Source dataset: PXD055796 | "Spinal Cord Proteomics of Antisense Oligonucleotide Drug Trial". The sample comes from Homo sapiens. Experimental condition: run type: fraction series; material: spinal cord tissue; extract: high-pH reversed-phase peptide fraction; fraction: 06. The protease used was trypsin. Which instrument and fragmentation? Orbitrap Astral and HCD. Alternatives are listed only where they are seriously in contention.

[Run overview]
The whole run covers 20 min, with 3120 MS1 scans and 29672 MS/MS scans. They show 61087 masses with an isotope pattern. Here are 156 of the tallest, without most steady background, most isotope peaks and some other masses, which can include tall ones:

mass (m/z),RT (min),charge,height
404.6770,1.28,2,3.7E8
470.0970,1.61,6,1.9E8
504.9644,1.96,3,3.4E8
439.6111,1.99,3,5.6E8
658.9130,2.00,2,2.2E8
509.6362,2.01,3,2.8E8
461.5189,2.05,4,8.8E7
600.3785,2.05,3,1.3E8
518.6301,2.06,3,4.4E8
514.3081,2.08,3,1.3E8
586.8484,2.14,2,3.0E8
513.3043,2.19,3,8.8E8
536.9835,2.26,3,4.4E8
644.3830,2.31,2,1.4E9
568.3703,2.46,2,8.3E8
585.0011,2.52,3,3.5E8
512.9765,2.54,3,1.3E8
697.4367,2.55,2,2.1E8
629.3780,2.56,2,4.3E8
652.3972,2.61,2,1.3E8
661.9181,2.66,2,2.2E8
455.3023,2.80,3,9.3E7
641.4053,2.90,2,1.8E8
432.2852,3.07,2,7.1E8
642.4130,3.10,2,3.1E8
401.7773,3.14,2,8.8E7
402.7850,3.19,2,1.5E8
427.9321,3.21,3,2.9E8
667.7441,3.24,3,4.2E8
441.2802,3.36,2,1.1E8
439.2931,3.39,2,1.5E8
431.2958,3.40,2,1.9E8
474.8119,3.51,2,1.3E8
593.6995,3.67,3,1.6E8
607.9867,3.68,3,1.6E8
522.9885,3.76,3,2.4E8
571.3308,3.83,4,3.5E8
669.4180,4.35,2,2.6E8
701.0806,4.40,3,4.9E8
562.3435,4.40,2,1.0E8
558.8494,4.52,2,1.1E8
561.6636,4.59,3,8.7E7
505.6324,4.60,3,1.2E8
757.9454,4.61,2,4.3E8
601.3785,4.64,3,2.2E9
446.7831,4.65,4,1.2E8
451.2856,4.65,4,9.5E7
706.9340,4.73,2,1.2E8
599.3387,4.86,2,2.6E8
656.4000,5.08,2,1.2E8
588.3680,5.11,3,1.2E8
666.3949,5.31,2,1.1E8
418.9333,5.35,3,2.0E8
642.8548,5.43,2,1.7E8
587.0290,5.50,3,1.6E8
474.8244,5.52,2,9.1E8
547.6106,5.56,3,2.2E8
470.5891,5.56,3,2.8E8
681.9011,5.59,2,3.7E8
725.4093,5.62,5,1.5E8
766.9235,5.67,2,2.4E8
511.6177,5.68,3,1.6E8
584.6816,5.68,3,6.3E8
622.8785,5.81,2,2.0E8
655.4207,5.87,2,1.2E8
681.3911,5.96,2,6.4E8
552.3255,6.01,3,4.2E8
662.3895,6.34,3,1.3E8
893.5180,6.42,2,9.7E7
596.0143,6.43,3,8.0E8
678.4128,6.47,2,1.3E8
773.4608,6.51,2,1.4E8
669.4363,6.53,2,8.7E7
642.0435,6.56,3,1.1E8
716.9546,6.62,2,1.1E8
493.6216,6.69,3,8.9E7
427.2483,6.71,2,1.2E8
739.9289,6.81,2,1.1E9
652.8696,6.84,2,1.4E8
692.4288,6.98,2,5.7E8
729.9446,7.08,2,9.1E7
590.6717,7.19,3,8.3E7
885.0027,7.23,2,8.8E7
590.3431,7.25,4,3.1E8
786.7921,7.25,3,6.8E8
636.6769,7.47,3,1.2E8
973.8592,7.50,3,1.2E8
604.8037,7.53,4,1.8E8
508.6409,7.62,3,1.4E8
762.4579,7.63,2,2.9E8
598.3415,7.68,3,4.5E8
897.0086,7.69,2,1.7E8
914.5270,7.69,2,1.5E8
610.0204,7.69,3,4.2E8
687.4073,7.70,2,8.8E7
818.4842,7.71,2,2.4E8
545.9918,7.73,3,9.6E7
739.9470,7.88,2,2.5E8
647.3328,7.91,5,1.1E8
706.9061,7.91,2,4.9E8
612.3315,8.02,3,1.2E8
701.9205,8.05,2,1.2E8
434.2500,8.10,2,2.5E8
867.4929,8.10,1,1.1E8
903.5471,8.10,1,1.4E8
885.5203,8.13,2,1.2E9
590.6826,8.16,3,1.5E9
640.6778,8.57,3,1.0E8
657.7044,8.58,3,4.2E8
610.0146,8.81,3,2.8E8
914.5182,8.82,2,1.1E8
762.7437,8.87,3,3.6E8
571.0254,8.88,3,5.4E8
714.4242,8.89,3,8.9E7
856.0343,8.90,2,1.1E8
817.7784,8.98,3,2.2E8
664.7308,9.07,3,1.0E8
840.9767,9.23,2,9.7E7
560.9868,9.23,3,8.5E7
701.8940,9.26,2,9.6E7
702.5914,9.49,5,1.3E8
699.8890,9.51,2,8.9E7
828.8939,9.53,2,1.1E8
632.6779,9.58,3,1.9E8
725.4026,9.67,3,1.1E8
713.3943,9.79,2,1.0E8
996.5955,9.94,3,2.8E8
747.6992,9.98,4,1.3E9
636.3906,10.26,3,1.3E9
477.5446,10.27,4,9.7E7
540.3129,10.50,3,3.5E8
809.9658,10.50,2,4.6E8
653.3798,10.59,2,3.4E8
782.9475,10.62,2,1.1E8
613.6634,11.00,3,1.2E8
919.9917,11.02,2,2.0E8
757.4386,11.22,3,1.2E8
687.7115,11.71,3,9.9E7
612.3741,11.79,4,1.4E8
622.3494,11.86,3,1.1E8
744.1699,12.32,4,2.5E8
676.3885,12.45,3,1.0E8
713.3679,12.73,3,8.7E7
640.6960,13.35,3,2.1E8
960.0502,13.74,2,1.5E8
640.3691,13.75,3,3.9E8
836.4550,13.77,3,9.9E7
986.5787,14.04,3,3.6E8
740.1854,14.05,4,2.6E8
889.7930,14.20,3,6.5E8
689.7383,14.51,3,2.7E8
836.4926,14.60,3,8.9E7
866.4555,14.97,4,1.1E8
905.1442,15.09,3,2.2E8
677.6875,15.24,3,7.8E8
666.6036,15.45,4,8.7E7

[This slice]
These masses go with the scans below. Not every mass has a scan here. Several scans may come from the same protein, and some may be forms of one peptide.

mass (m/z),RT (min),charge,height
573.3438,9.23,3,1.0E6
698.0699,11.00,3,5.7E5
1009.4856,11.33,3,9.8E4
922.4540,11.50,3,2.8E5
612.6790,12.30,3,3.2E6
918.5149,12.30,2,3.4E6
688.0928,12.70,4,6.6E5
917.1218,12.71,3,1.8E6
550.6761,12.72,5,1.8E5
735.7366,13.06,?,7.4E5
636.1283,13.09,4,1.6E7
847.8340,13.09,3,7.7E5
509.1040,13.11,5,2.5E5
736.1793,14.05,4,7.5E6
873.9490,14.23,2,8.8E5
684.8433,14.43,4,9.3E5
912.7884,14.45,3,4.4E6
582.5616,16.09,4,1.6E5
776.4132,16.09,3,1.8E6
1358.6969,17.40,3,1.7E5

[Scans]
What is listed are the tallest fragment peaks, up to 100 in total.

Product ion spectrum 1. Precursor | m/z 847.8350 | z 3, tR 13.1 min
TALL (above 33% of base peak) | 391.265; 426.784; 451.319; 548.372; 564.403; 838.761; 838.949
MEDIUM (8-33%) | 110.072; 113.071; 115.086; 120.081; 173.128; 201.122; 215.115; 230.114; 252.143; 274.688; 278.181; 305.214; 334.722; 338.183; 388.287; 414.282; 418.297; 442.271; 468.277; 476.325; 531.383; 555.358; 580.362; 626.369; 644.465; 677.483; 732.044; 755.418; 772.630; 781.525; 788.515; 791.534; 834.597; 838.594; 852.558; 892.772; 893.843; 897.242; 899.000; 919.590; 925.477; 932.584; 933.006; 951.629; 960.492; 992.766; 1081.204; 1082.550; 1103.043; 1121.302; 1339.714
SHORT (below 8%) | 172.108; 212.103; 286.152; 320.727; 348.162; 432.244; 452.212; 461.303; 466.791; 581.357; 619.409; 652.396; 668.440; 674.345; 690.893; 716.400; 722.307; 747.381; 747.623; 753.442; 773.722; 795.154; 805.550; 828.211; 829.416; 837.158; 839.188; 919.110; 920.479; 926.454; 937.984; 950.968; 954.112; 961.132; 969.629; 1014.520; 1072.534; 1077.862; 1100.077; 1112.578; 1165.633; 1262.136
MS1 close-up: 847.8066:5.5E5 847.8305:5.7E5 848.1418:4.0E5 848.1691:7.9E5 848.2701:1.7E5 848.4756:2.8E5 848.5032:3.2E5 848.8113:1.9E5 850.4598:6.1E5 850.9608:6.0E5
ID: [+304.2071]-HILLAVANDEELNQLLK[+304.2071] (0.99)
From: Core histone macro-H2A.2 (MACROH2A2, Q9P0M6) (or a close relative)
Peak annotations:
  110.072 immonium H
  278.181 b2 2+
  305.214 whole tag
  334.722 b3 2+
  391.265 b4 2+
  414.282 a1
  426.784 b5 2+
  442.271 b1
  451.319 y1
  476.325 b6 2+
  555.358 b2
  564.403 y2
  581.357 y7 2+
  626.369 b9 2+
  668.440 b3
  677.483 y3
  690.893 b10 2+
  755.418 b11 2+
  781.525 b4
  788.515 y4-NH3
  805.550 y4
  852.558 b5
  919.590 y5
  933.006 b14 2+
  951.629 b6

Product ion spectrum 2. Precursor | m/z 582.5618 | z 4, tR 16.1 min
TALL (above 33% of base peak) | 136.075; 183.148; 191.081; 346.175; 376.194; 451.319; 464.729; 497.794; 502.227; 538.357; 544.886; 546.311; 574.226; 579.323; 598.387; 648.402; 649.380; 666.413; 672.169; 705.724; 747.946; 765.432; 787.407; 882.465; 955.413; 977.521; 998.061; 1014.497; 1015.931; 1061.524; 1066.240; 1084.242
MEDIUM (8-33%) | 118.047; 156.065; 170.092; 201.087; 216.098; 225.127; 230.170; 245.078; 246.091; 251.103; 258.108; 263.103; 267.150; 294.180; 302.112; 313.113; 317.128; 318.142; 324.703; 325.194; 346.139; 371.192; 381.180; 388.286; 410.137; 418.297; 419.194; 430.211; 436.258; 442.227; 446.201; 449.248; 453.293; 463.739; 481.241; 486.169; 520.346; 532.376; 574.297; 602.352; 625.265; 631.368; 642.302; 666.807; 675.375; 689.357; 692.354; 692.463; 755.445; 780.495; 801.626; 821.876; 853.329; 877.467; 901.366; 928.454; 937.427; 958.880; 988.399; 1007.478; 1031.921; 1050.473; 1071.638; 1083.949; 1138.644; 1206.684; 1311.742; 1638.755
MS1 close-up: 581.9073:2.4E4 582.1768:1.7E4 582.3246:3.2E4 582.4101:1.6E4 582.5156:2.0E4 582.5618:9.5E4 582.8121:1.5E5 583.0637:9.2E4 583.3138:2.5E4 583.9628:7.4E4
ID: NMAEQIIQEIYSQIQSK[+304.2071] (0.99)
From: Transketolase (TKT, P29401)
Peak annotations:
  136.075 immonium Y
  246.091 b2
  317.128 b3
  324.703 y3-H2O 2+
  325.194 y3-NH3 2+
  371.192 int. EQI
  442.227 int. AEQI
  451.319 y1
  497.794 y6 2+
  520.346 y2-H2O
  538.357 y2
  574.226 b5
  579.323 y7 2+
  648.402 y3-H2O
  649.380 y3-NH3
  666.413 y3
  928.454 b8

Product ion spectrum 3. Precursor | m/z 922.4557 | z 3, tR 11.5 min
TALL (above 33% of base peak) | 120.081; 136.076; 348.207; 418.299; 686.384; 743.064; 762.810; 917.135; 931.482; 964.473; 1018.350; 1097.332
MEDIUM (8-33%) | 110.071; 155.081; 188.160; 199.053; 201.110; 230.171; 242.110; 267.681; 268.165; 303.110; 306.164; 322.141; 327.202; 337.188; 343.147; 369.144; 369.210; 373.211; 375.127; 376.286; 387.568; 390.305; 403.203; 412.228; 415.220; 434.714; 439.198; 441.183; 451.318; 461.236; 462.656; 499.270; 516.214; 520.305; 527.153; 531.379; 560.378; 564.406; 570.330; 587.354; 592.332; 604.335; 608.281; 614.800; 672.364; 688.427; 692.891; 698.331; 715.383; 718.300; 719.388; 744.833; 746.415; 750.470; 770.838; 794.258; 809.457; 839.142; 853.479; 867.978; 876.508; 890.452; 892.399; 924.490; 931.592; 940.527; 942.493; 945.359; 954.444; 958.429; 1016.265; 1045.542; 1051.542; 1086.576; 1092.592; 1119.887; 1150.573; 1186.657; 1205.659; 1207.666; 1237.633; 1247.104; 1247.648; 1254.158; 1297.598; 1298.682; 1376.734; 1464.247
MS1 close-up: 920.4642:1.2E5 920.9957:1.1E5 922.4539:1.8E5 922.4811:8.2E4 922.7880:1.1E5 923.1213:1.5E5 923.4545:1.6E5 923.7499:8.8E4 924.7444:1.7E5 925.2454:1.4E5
ID: [+304.2071]-YFAYDC[+57.0215]EASFPGISTGPM[+15.9949]K[+304.2071] (0.90)
From: Laminin subunit beta-1 (LAMB1, P07942)
Peak annotations:
  120.081 immonium F
  136.076 immonium Y
  348.207 y3 2+
  451.318 y1
  587.354 a2
  604.335 y9 2+
  686.384 b3
  688.427 y4-CH4SO
  853.479 y5
  876.508 y6-CH4SO
  964.473 b5
  1092.592 y8-H2O
  1207.666 y9

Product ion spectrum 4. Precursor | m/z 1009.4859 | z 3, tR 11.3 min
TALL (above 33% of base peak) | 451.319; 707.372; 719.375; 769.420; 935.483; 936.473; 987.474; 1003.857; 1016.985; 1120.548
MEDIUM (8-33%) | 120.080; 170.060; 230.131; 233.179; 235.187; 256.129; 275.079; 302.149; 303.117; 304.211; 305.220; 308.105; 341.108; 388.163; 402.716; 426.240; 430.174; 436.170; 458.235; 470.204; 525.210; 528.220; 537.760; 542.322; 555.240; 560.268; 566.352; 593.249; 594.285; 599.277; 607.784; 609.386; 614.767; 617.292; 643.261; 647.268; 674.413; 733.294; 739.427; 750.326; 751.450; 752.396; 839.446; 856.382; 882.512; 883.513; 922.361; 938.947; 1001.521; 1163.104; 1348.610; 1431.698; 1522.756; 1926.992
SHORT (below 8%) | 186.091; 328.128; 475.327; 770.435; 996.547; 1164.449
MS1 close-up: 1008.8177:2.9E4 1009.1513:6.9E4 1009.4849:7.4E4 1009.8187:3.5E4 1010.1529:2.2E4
ID: [+304.2071]-EC[+57.0215]LPMPSMNSAAQFC[+57.0215]NIC[+57.0215]SAK[+304.2071] at M+2 (0.90)
From: Vacuolar protein sorting-associated protein 41 homolog (VPS41, P49754)
Peak annotations:
  120.080 immonium F
  388.163 int. C[+57.0215]NI
  430.174 int. PSMN
  451.319 y1
  594.285 b2
  609.386 y3
  707.372 b3
  752.396 y4-NH3
  769.420 y4
  882.512 y5
  883.513 y5 M+1
  935.483 b5
  996.547 y6
  1431.698 y9

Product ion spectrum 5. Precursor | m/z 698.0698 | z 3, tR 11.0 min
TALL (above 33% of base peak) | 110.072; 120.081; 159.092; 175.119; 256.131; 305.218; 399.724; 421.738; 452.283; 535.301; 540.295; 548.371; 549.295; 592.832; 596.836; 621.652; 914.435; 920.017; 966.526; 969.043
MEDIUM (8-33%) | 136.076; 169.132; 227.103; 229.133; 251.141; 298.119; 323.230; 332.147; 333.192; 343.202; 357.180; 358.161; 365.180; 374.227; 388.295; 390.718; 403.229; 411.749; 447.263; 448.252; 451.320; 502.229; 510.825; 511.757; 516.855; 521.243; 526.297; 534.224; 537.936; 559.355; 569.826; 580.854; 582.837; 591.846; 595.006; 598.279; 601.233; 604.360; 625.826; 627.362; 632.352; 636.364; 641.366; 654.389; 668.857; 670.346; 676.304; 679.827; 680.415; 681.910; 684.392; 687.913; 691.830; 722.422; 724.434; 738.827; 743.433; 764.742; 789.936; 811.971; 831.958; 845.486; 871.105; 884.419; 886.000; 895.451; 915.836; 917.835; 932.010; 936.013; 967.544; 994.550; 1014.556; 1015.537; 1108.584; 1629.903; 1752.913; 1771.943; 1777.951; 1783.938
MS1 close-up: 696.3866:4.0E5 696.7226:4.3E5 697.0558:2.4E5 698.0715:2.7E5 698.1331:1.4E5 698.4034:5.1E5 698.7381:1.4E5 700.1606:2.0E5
ID: unidentified

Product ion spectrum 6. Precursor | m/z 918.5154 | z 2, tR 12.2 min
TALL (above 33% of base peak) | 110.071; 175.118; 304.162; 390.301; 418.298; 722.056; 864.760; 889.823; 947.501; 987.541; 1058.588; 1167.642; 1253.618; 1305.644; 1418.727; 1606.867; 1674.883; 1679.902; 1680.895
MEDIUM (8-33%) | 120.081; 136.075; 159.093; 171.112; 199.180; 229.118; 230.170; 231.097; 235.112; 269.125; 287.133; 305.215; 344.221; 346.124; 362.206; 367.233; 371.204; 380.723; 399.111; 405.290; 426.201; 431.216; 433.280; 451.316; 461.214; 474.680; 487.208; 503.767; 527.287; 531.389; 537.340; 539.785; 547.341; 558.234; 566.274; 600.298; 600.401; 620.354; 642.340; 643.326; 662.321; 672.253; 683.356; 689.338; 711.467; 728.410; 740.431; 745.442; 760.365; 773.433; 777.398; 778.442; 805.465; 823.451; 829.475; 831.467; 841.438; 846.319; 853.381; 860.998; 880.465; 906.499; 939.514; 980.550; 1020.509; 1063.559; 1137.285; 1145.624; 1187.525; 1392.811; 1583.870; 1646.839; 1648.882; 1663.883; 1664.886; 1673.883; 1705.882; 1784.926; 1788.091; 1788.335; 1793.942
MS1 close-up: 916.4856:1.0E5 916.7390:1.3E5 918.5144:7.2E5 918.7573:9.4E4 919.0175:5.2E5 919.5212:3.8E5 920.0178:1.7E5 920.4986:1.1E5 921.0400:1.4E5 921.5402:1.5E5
ID: [+304.2071]-IIC[+57.0215]SAGLSLLAEER (0.99)
From: N-terminal Xaa-Pro-Lys N-methyltransferase 1 (NTMT1, Q9BV86)
Peak annotations:
  175.118 y1
  287.133 y2-NH3
  304.162 y2
  305.215 whole tag
  390.301 a1
  418.298 b1
  487.208 y4-NH3
  531.389 b2
  600.298 y5-NH3
  778.442 b4
  831.467 b5-H2O
  906.499 b6
  987.541 y9
  1058.588 y10
  1145.624 y11
  1305.644 y12
  1418.727 y13

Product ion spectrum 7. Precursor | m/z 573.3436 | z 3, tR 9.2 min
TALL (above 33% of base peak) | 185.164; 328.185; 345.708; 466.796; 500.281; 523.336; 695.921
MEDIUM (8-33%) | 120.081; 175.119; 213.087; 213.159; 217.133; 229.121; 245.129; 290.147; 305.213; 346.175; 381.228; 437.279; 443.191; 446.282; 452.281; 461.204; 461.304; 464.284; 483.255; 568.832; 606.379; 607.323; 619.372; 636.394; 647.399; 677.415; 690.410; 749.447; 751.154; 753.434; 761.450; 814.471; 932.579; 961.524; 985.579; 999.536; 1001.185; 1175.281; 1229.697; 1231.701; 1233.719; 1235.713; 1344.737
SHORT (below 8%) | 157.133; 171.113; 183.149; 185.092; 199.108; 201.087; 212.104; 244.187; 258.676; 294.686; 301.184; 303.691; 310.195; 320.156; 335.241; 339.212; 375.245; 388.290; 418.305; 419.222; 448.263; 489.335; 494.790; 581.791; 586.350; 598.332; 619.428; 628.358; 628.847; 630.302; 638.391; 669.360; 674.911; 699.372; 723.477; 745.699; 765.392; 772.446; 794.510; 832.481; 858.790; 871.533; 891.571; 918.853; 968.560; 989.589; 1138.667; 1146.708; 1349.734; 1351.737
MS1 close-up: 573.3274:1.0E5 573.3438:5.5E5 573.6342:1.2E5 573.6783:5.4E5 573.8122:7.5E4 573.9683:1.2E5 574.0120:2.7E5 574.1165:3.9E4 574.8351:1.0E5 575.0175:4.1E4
ID: VLDPFTIK[+304.2071]PLDR (0.99)
From: Transketolase (TKT, P29401)
Peak annotations:
  120.081 immonium F
  175.119 y1
  185.164 a2
  213.159 b2
  290.147 y2
  305.213 whole tag
  328.185 b3
  346.175 int. PFT
  461.204 int. DPFT
  464.284 y9 3+
  466.796 y5 2+
  483.255 y4-NH3
  500.281 y4
  523.336 y6 2+
  638.391 y8-H2O 2+
  647.399 y8 2+
  695.921 y9 2+
  753.434 y10 2+
  794.510 int. FTIK[+304.2071]
  932.579 y5
  1146.708 y7

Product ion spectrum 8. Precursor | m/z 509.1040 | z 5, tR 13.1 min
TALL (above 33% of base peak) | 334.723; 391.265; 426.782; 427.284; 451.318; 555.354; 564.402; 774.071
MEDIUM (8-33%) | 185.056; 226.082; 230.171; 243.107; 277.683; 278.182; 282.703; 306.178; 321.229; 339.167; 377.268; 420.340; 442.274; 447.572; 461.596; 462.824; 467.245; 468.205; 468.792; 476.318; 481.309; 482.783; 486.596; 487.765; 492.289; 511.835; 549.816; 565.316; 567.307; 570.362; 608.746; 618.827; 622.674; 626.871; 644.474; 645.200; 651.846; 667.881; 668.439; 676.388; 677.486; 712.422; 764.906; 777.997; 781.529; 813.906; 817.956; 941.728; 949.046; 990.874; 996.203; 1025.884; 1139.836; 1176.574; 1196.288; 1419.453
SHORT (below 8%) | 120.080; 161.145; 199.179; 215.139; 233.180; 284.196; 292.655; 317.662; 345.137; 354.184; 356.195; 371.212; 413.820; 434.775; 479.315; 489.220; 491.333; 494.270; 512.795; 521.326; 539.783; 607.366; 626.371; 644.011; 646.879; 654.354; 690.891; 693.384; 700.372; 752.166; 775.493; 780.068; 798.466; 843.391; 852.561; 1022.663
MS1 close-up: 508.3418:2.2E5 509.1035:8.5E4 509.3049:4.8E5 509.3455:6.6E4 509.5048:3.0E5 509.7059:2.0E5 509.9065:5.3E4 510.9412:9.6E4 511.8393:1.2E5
Same neutral mass as scan 1, at another charge and at about the same time. Shared peaks include that scan's b5, b5 2+, b6 2+, b9 2+, b10 2+, y1, y2 and y3.
ID: [+304.2071]-HILLAVANDEELNQLLK[+304.2071] (0.99)
From: Core histone macro-H2A.2 (MACROH2A2, Q9P0M6) (or a close relative)
Peak annotations:
  278.182 b2 2+
  282.703 y2 2+
  284.196 int. LAV
  334.723 b3 2+
  391.265 b4 2+
  426.782 b5 2+
  442.274 b1
  451.318 y1
  476.318 b6 2+
  511.835 b7 2+
  555.354 b2
  564.402 y2
  626.371 b9 2+
  668.439 b3
  677.486 y3
  690.891 b10 2+
  781.529 b4
  852.561 b5
  1022.663 b7

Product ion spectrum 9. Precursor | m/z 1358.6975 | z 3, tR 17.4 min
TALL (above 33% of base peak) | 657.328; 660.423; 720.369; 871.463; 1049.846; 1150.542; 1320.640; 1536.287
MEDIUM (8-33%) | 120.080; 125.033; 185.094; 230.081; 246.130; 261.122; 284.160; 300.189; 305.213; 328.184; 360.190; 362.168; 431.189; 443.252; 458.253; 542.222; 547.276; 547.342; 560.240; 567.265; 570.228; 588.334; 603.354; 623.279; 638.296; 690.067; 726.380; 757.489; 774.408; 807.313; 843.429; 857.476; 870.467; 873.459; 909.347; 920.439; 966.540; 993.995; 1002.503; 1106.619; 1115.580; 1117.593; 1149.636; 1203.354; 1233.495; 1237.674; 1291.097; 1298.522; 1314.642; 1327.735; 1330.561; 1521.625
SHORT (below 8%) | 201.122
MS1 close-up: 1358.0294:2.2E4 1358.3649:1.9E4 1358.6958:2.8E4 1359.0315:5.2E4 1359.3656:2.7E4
ID: [+304.2071]-LELPQYTSSDSDVESPYTLIDSLVLMPYC[+57.0215]K[+304.2071] at M+2 (0.90)
From: Laminin subunit beta-1 (LAMB1, P07942)
Peak annotations:
  300.189 int. SLV
  305.213 whole tag
  362.168 int. PYT
  443.252 int. TLID
  547.342 b2
  588.334 int. PYTLI
  660.423 b3
  774.408 y3
  871.463 y4
  1002.503 y5
  1115.580 y6
  1149.636 b7
  1327.735 y8

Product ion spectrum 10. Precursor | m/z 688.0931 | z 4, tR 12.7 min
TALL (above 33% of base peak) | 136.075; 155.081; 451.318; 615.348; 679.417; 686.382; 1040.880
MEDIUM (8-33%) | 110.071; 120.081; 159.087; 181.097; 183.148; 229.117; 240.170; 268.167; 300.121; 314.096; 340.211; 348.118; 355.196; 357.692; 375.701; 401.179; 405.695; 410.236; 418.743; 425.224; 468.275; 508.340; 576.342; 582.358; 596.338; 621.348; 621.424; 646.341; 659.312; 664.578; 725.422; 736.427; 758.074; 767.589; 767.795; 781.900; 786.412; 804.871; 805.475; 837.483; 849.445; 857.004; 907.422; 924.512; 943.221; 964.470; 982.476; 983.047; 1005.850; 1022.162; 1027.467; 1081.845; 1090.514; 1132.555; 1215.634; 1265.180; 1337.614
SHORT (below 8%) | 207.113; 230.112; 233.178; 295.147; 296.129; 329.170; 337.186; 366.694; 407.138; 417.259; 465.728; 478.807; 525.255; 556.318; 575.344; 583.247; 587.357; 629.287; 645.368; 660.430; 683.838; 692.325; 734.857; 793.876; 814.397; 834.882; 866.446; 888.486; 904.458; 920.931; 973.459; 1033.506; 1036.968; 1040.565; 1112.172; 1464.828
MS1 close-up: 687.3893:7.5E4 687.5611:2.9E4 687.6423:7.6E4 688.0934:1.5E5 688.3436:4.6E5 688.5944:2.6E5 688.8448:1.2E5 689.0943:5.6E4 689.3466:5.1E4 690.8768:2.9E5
Relative to scan 3, this peptide measures about 16.00 Da lighter. The peaks in common include that scan's b3, b5 and y1. Moved by the same mass, divided by the ion's charge: scan 3's y3 2+ to 340.211, y5 to 837.483, y9 2+ to 596.338.
ID: [+304.2071]-YFAYDC[+57.0215]EASFPGISTGPMK[+304.2071] (0.99)
From: Laminin subunit beta-1 (LAMB1, P07942)
Peak annotations:
  120.081 immonium F
  136.075 immonium Y
  268.167 int. PGI
  340.211 y3 2+
  355.196 int. PGIS
  410.236 y5-H2O 2+
  451.318 y1
  468.275 b1
  582.358 y2
  587.357 a2
  596.338 y9 2+
  615.348 b2
  679.417 y3
  683.838 precursor-NH3 4+
  686.382 b3
  736.427 y4
  837.483 y5
  849.445 b4
  924.512 y6
  964.470 b5

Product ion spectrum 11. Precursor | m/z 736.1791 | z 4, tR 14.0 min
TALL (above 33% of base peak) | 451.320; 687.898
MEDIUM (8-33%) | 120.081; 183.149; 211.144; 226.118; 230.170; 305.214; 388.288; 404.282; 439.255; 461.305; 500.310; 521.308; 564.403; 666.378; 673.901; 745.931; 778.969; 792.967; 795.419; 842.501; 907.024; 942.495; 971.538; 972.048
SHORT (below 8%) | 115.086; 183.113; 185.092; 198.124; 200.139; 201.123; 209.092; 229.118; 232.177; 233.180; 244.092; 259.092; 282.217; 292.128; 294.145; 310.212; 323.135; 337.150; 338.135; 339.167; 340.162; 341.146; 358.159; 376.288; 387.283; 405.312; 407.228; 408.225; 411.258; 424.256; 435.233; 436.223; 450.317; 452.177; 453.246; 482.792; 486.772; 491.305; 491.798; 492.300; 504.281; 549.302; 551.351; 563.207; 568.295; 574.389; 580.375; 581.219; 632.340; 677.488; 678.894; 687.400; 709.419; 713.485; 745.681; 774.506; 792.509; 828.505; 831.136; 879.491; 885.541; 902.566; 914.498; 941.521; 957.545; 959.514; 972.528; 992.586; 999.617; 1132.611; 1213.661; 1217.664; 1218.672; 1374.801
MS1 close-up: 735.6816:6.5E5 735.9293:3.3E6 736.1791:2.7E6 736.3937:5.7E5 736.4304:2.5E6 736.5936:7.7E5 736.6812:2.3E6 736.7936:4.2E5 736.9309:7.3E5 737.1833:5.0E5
ID: no confident match

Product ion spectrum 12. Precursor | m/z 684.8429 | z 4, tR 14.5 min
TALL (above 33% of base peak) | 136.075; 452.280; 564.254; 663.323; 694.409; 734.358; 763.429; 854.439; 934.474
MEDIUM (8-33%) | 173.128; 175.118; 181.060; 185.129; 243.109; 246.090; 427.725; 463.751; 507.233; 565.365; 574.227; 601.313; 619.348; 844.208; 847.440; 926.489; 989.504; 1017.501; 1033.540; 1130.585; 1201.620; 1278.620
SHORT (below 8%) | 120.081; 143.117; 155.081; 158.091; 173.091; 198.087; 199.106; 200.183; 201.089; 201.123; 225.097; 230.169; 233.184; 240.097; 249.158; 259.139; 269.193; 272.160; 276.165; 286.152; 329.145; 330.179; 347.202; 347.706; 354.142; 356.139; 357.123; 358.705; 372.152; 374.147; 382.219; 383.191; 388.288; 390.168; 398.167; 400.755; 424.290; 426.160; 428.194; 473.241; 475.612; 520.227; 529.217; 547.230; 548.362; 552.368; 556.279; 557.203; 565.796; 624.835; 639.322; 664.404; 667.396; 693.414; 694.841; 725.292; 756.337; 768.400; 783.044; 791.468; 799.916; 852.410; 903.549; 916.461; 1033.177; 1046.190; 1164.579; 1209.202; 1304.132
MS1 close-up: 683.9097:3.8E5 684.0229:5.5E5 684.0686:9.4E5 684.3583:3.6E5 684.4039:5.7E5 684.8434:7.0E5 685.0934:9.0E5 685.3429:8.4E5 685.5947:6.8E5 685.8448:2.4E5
ID: [+304.2071]-FIEC[+57.0215]YIAEQNMVSIAVGC[+57.0215]ATR (0.99)
From: Transketolase (TKT, P29401)
Peak annotations:
  120.081 immonium F
  136.075 immonium Y
  155.081 int. AT-H2O
  158.091 y1-NH3
  173.091 int. AT
  173.128 int. SI-CO
  175.118 y1
  185.129 int. IA
  201.123 int. SI
  243.109 int. QN
  246.090 int. NM
  259.139 y2-NH3
  272.160 int. SIA
  276.165 y2
  329.145 int. AEQ
  330.179 y3-NH3
  347.202 y3
  354.142 int. EQN-H2O
  372.152 int. EQN
  374.147 int. QNM
  424.290 a1
  452.280 b1
  507.233 y4
  547.230 y5-NH3
  564.254 y5
  565.365 b2
  663.323 y6
  694.409 b3
  694.841 y13-H2O 2+
  734.358 y7
  847.440 y8
  854.439 b4
  916.461 y9-H2O
  934.474 y9
  989.504 a5
  1017.501 b5
  1033.540 y10
  1130.585 b6
  1164.579 y11
  1201.620 b7
  1278.620 y12

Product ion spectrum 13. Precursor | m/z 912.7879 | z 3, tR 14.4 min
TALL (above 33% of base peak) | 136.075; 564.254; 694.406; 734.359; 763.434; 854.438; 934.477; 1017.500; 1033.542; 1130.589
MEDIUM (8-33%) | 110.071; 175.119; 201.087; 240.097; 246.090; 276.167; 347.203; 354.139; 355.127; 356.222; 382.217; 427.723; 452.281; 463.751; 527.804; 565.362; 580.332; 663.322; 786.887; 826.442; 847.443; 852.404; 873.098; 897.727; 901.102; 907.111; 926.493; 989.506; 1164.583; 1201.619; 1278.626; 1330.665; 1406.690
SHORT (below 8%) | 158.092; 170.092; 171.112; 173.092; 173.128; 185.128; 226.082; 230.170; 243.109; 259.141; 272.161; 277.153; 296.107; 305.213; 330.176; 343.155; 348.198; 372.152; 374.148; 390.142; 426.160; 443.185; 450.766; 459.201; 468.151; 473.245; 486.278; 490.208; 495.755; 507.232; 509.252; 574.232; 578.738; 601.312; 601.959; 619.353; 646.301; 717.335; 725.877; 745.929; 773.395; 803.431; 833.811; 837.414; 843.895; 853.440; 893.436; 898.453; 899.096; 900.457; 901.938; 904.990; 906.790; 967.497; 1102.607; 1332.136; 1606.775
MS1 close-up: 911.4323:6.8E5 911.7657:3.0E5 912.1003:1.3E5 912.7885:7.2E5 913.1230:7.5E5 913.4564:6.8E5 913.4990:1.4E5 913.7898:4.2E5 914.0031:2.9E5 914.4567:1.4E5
Same neutral mass as scan 12, in a different charge state and at about the same time. Shared peaks include that scan's y5, y6, y7, y8, y9, y10, y11 and y12.
ID: [+304.2071]-FIEC[+57.0215]YIAEQNMVSIAVGC[+57.0215]ATR (0.99)
From: Transketolase (TKT, P29401)
Peak annotations:
  136.075 immonium Y
  158.092 y1-NH3
  171.112 int. AV
  173.092 int. AT
  175.119 y1
  185.128 int. IA
  201.087 int. AE
  243.109 int. QN
  246.090 int. NM
  259.141 y2-NH3
  272.161 int. SIA
  276.167 y2
  277.153 int. YI
  305.213 whole tag
  330.176 y3-NH3
  347.203 y3
  354.139 int. EQN-H2O
  372.152 int. EQN
  374.148 int. QNM
  390.142 int. GC[+57.0215]AT
  443.185 int. AEQN
  452.281 b1
  490.208 y4-NH3
  507.232 y4
  564.254 y5
  565.362 b2
  646.301 y6-NH3
  663.322 y6
  694.406 b3
  717.335 y7-NH3
  734.359 y7
  826.442 a4
  847.443 y8
  854.438 b4
  906.790 precursor-H2O 3+
  907.111 precursor-NH3 3+
  934.477 y9
  989.506 a5
  1017.500 b5
  1033.542 y10
  1130.589 b6
  1164.583 y11
  1201.619 b7
  1278.626 y12
  1330.665 b8
  1406.690 y13
  1606.775 y15

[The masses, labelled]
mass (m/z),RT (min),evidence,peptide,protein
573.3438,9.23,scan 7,VLDPFTIK[+304.2071]PLDR,TKT
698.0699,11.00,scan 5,unknown,-
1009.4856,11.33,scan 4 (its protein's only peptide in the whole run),[+304.2071]-EC[+57.0215]LPMPSMNSAAQFC[+57.0215]NIC[+57.0215]SAK[+304.2071] at M+2,VPS41 (rests on one peptide)
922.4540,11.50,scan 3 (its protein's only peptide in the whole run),[+304.2071]-YFAYDC[+57.0215]EASFPGISTGPM[+15.9949]K[+304.2071],LAMB1 (rests on one peptide)
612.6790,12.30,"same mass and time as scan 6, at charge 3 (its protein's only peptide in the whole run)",[+304.2071]-IIC[+57.0215]SAGLSLLAEER,NTMT1 (rests on one peptide)
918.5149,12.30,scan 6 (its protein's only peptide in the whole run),[+304.2071]-IIC[+57.0215]SAGLSLLAEER,NTMT1 (rests on one peptide)
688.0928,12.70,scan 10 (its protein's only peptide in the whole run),[+304.2071]-YFAYDC[+57.0215]EASFPGISTGPMK[+304.2071],LAMB1 (rests on one peptide)
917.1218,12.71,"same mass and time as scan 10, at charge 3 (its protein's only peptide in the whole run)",[+304.2071]-YFAYDC[+57.0215]EASFPGISTGPMK[+304.2071],LAMB1 (rests on one peptide)
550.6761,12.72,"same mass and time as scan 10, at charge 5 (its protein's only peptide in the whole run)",[+304.2071]-YFAYDC[+57.0215]EASFPGISTGPMK[+304.2071],LAMB1 (rests on one peptide)
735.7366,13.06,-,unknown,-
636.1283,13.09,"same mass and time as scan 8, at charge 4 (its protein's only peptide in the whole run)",[+304.2071]-HILLAVANDEELNQLLK[+304.2071],MACROH2A2 (or a close relative) (rests on one peptide)
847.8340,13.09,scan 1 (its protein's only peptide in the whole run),[+304.2071]-HILLAVANDEELNQLLK[+304.2071],MACROH2A2 (or a close relative) (rests on one peptide)
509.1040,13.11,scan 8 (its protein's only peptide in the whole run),[+304.2071]-HILLAVANDEELNQLLK[+304.2071],MACROH2A2 (or a close relative) (rests on one peptide)
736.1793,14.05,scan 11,unknown,-
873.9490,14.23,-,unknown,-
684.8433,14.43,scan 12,[+304.2071]-FIEC[+57.0215]YIAEQNMVSIAVGC[+57.0215]ATR,TKT
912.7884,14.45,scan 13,[+304.2071]-FIEC[+57.0215]YIAEQNMVSIAVGC[+57.0215]ATR,TKT
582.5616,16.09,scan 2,NMAEQIIQEIYSQIQSK[+304.2071],TKT
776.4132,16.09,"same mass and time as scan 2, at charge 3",NMAEQIIQEIYSQIQSK[+304.2071],TKT
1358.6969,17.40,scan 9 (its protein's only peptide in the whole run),[+304.2071]-LELPQYTSSDSDVESPYTLIDSLVLMPYC[+57.0215]K[+304.2071] at M+2,LAMB1 (rests on one peptide)

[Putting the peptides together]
- Scans 2, 7, 12 and 13: 3 peptides of Transketolase (TKT, P29401). These scans cover residues 265-281, 359-379 and 531-542 of its 623 residues.
- Scans 3, 9 and 10: 2 peptides of Laminin subunit beta-1 (LAMB1, P07942). These scans cover residues 165-183 and 682-711 of its 1786 residues.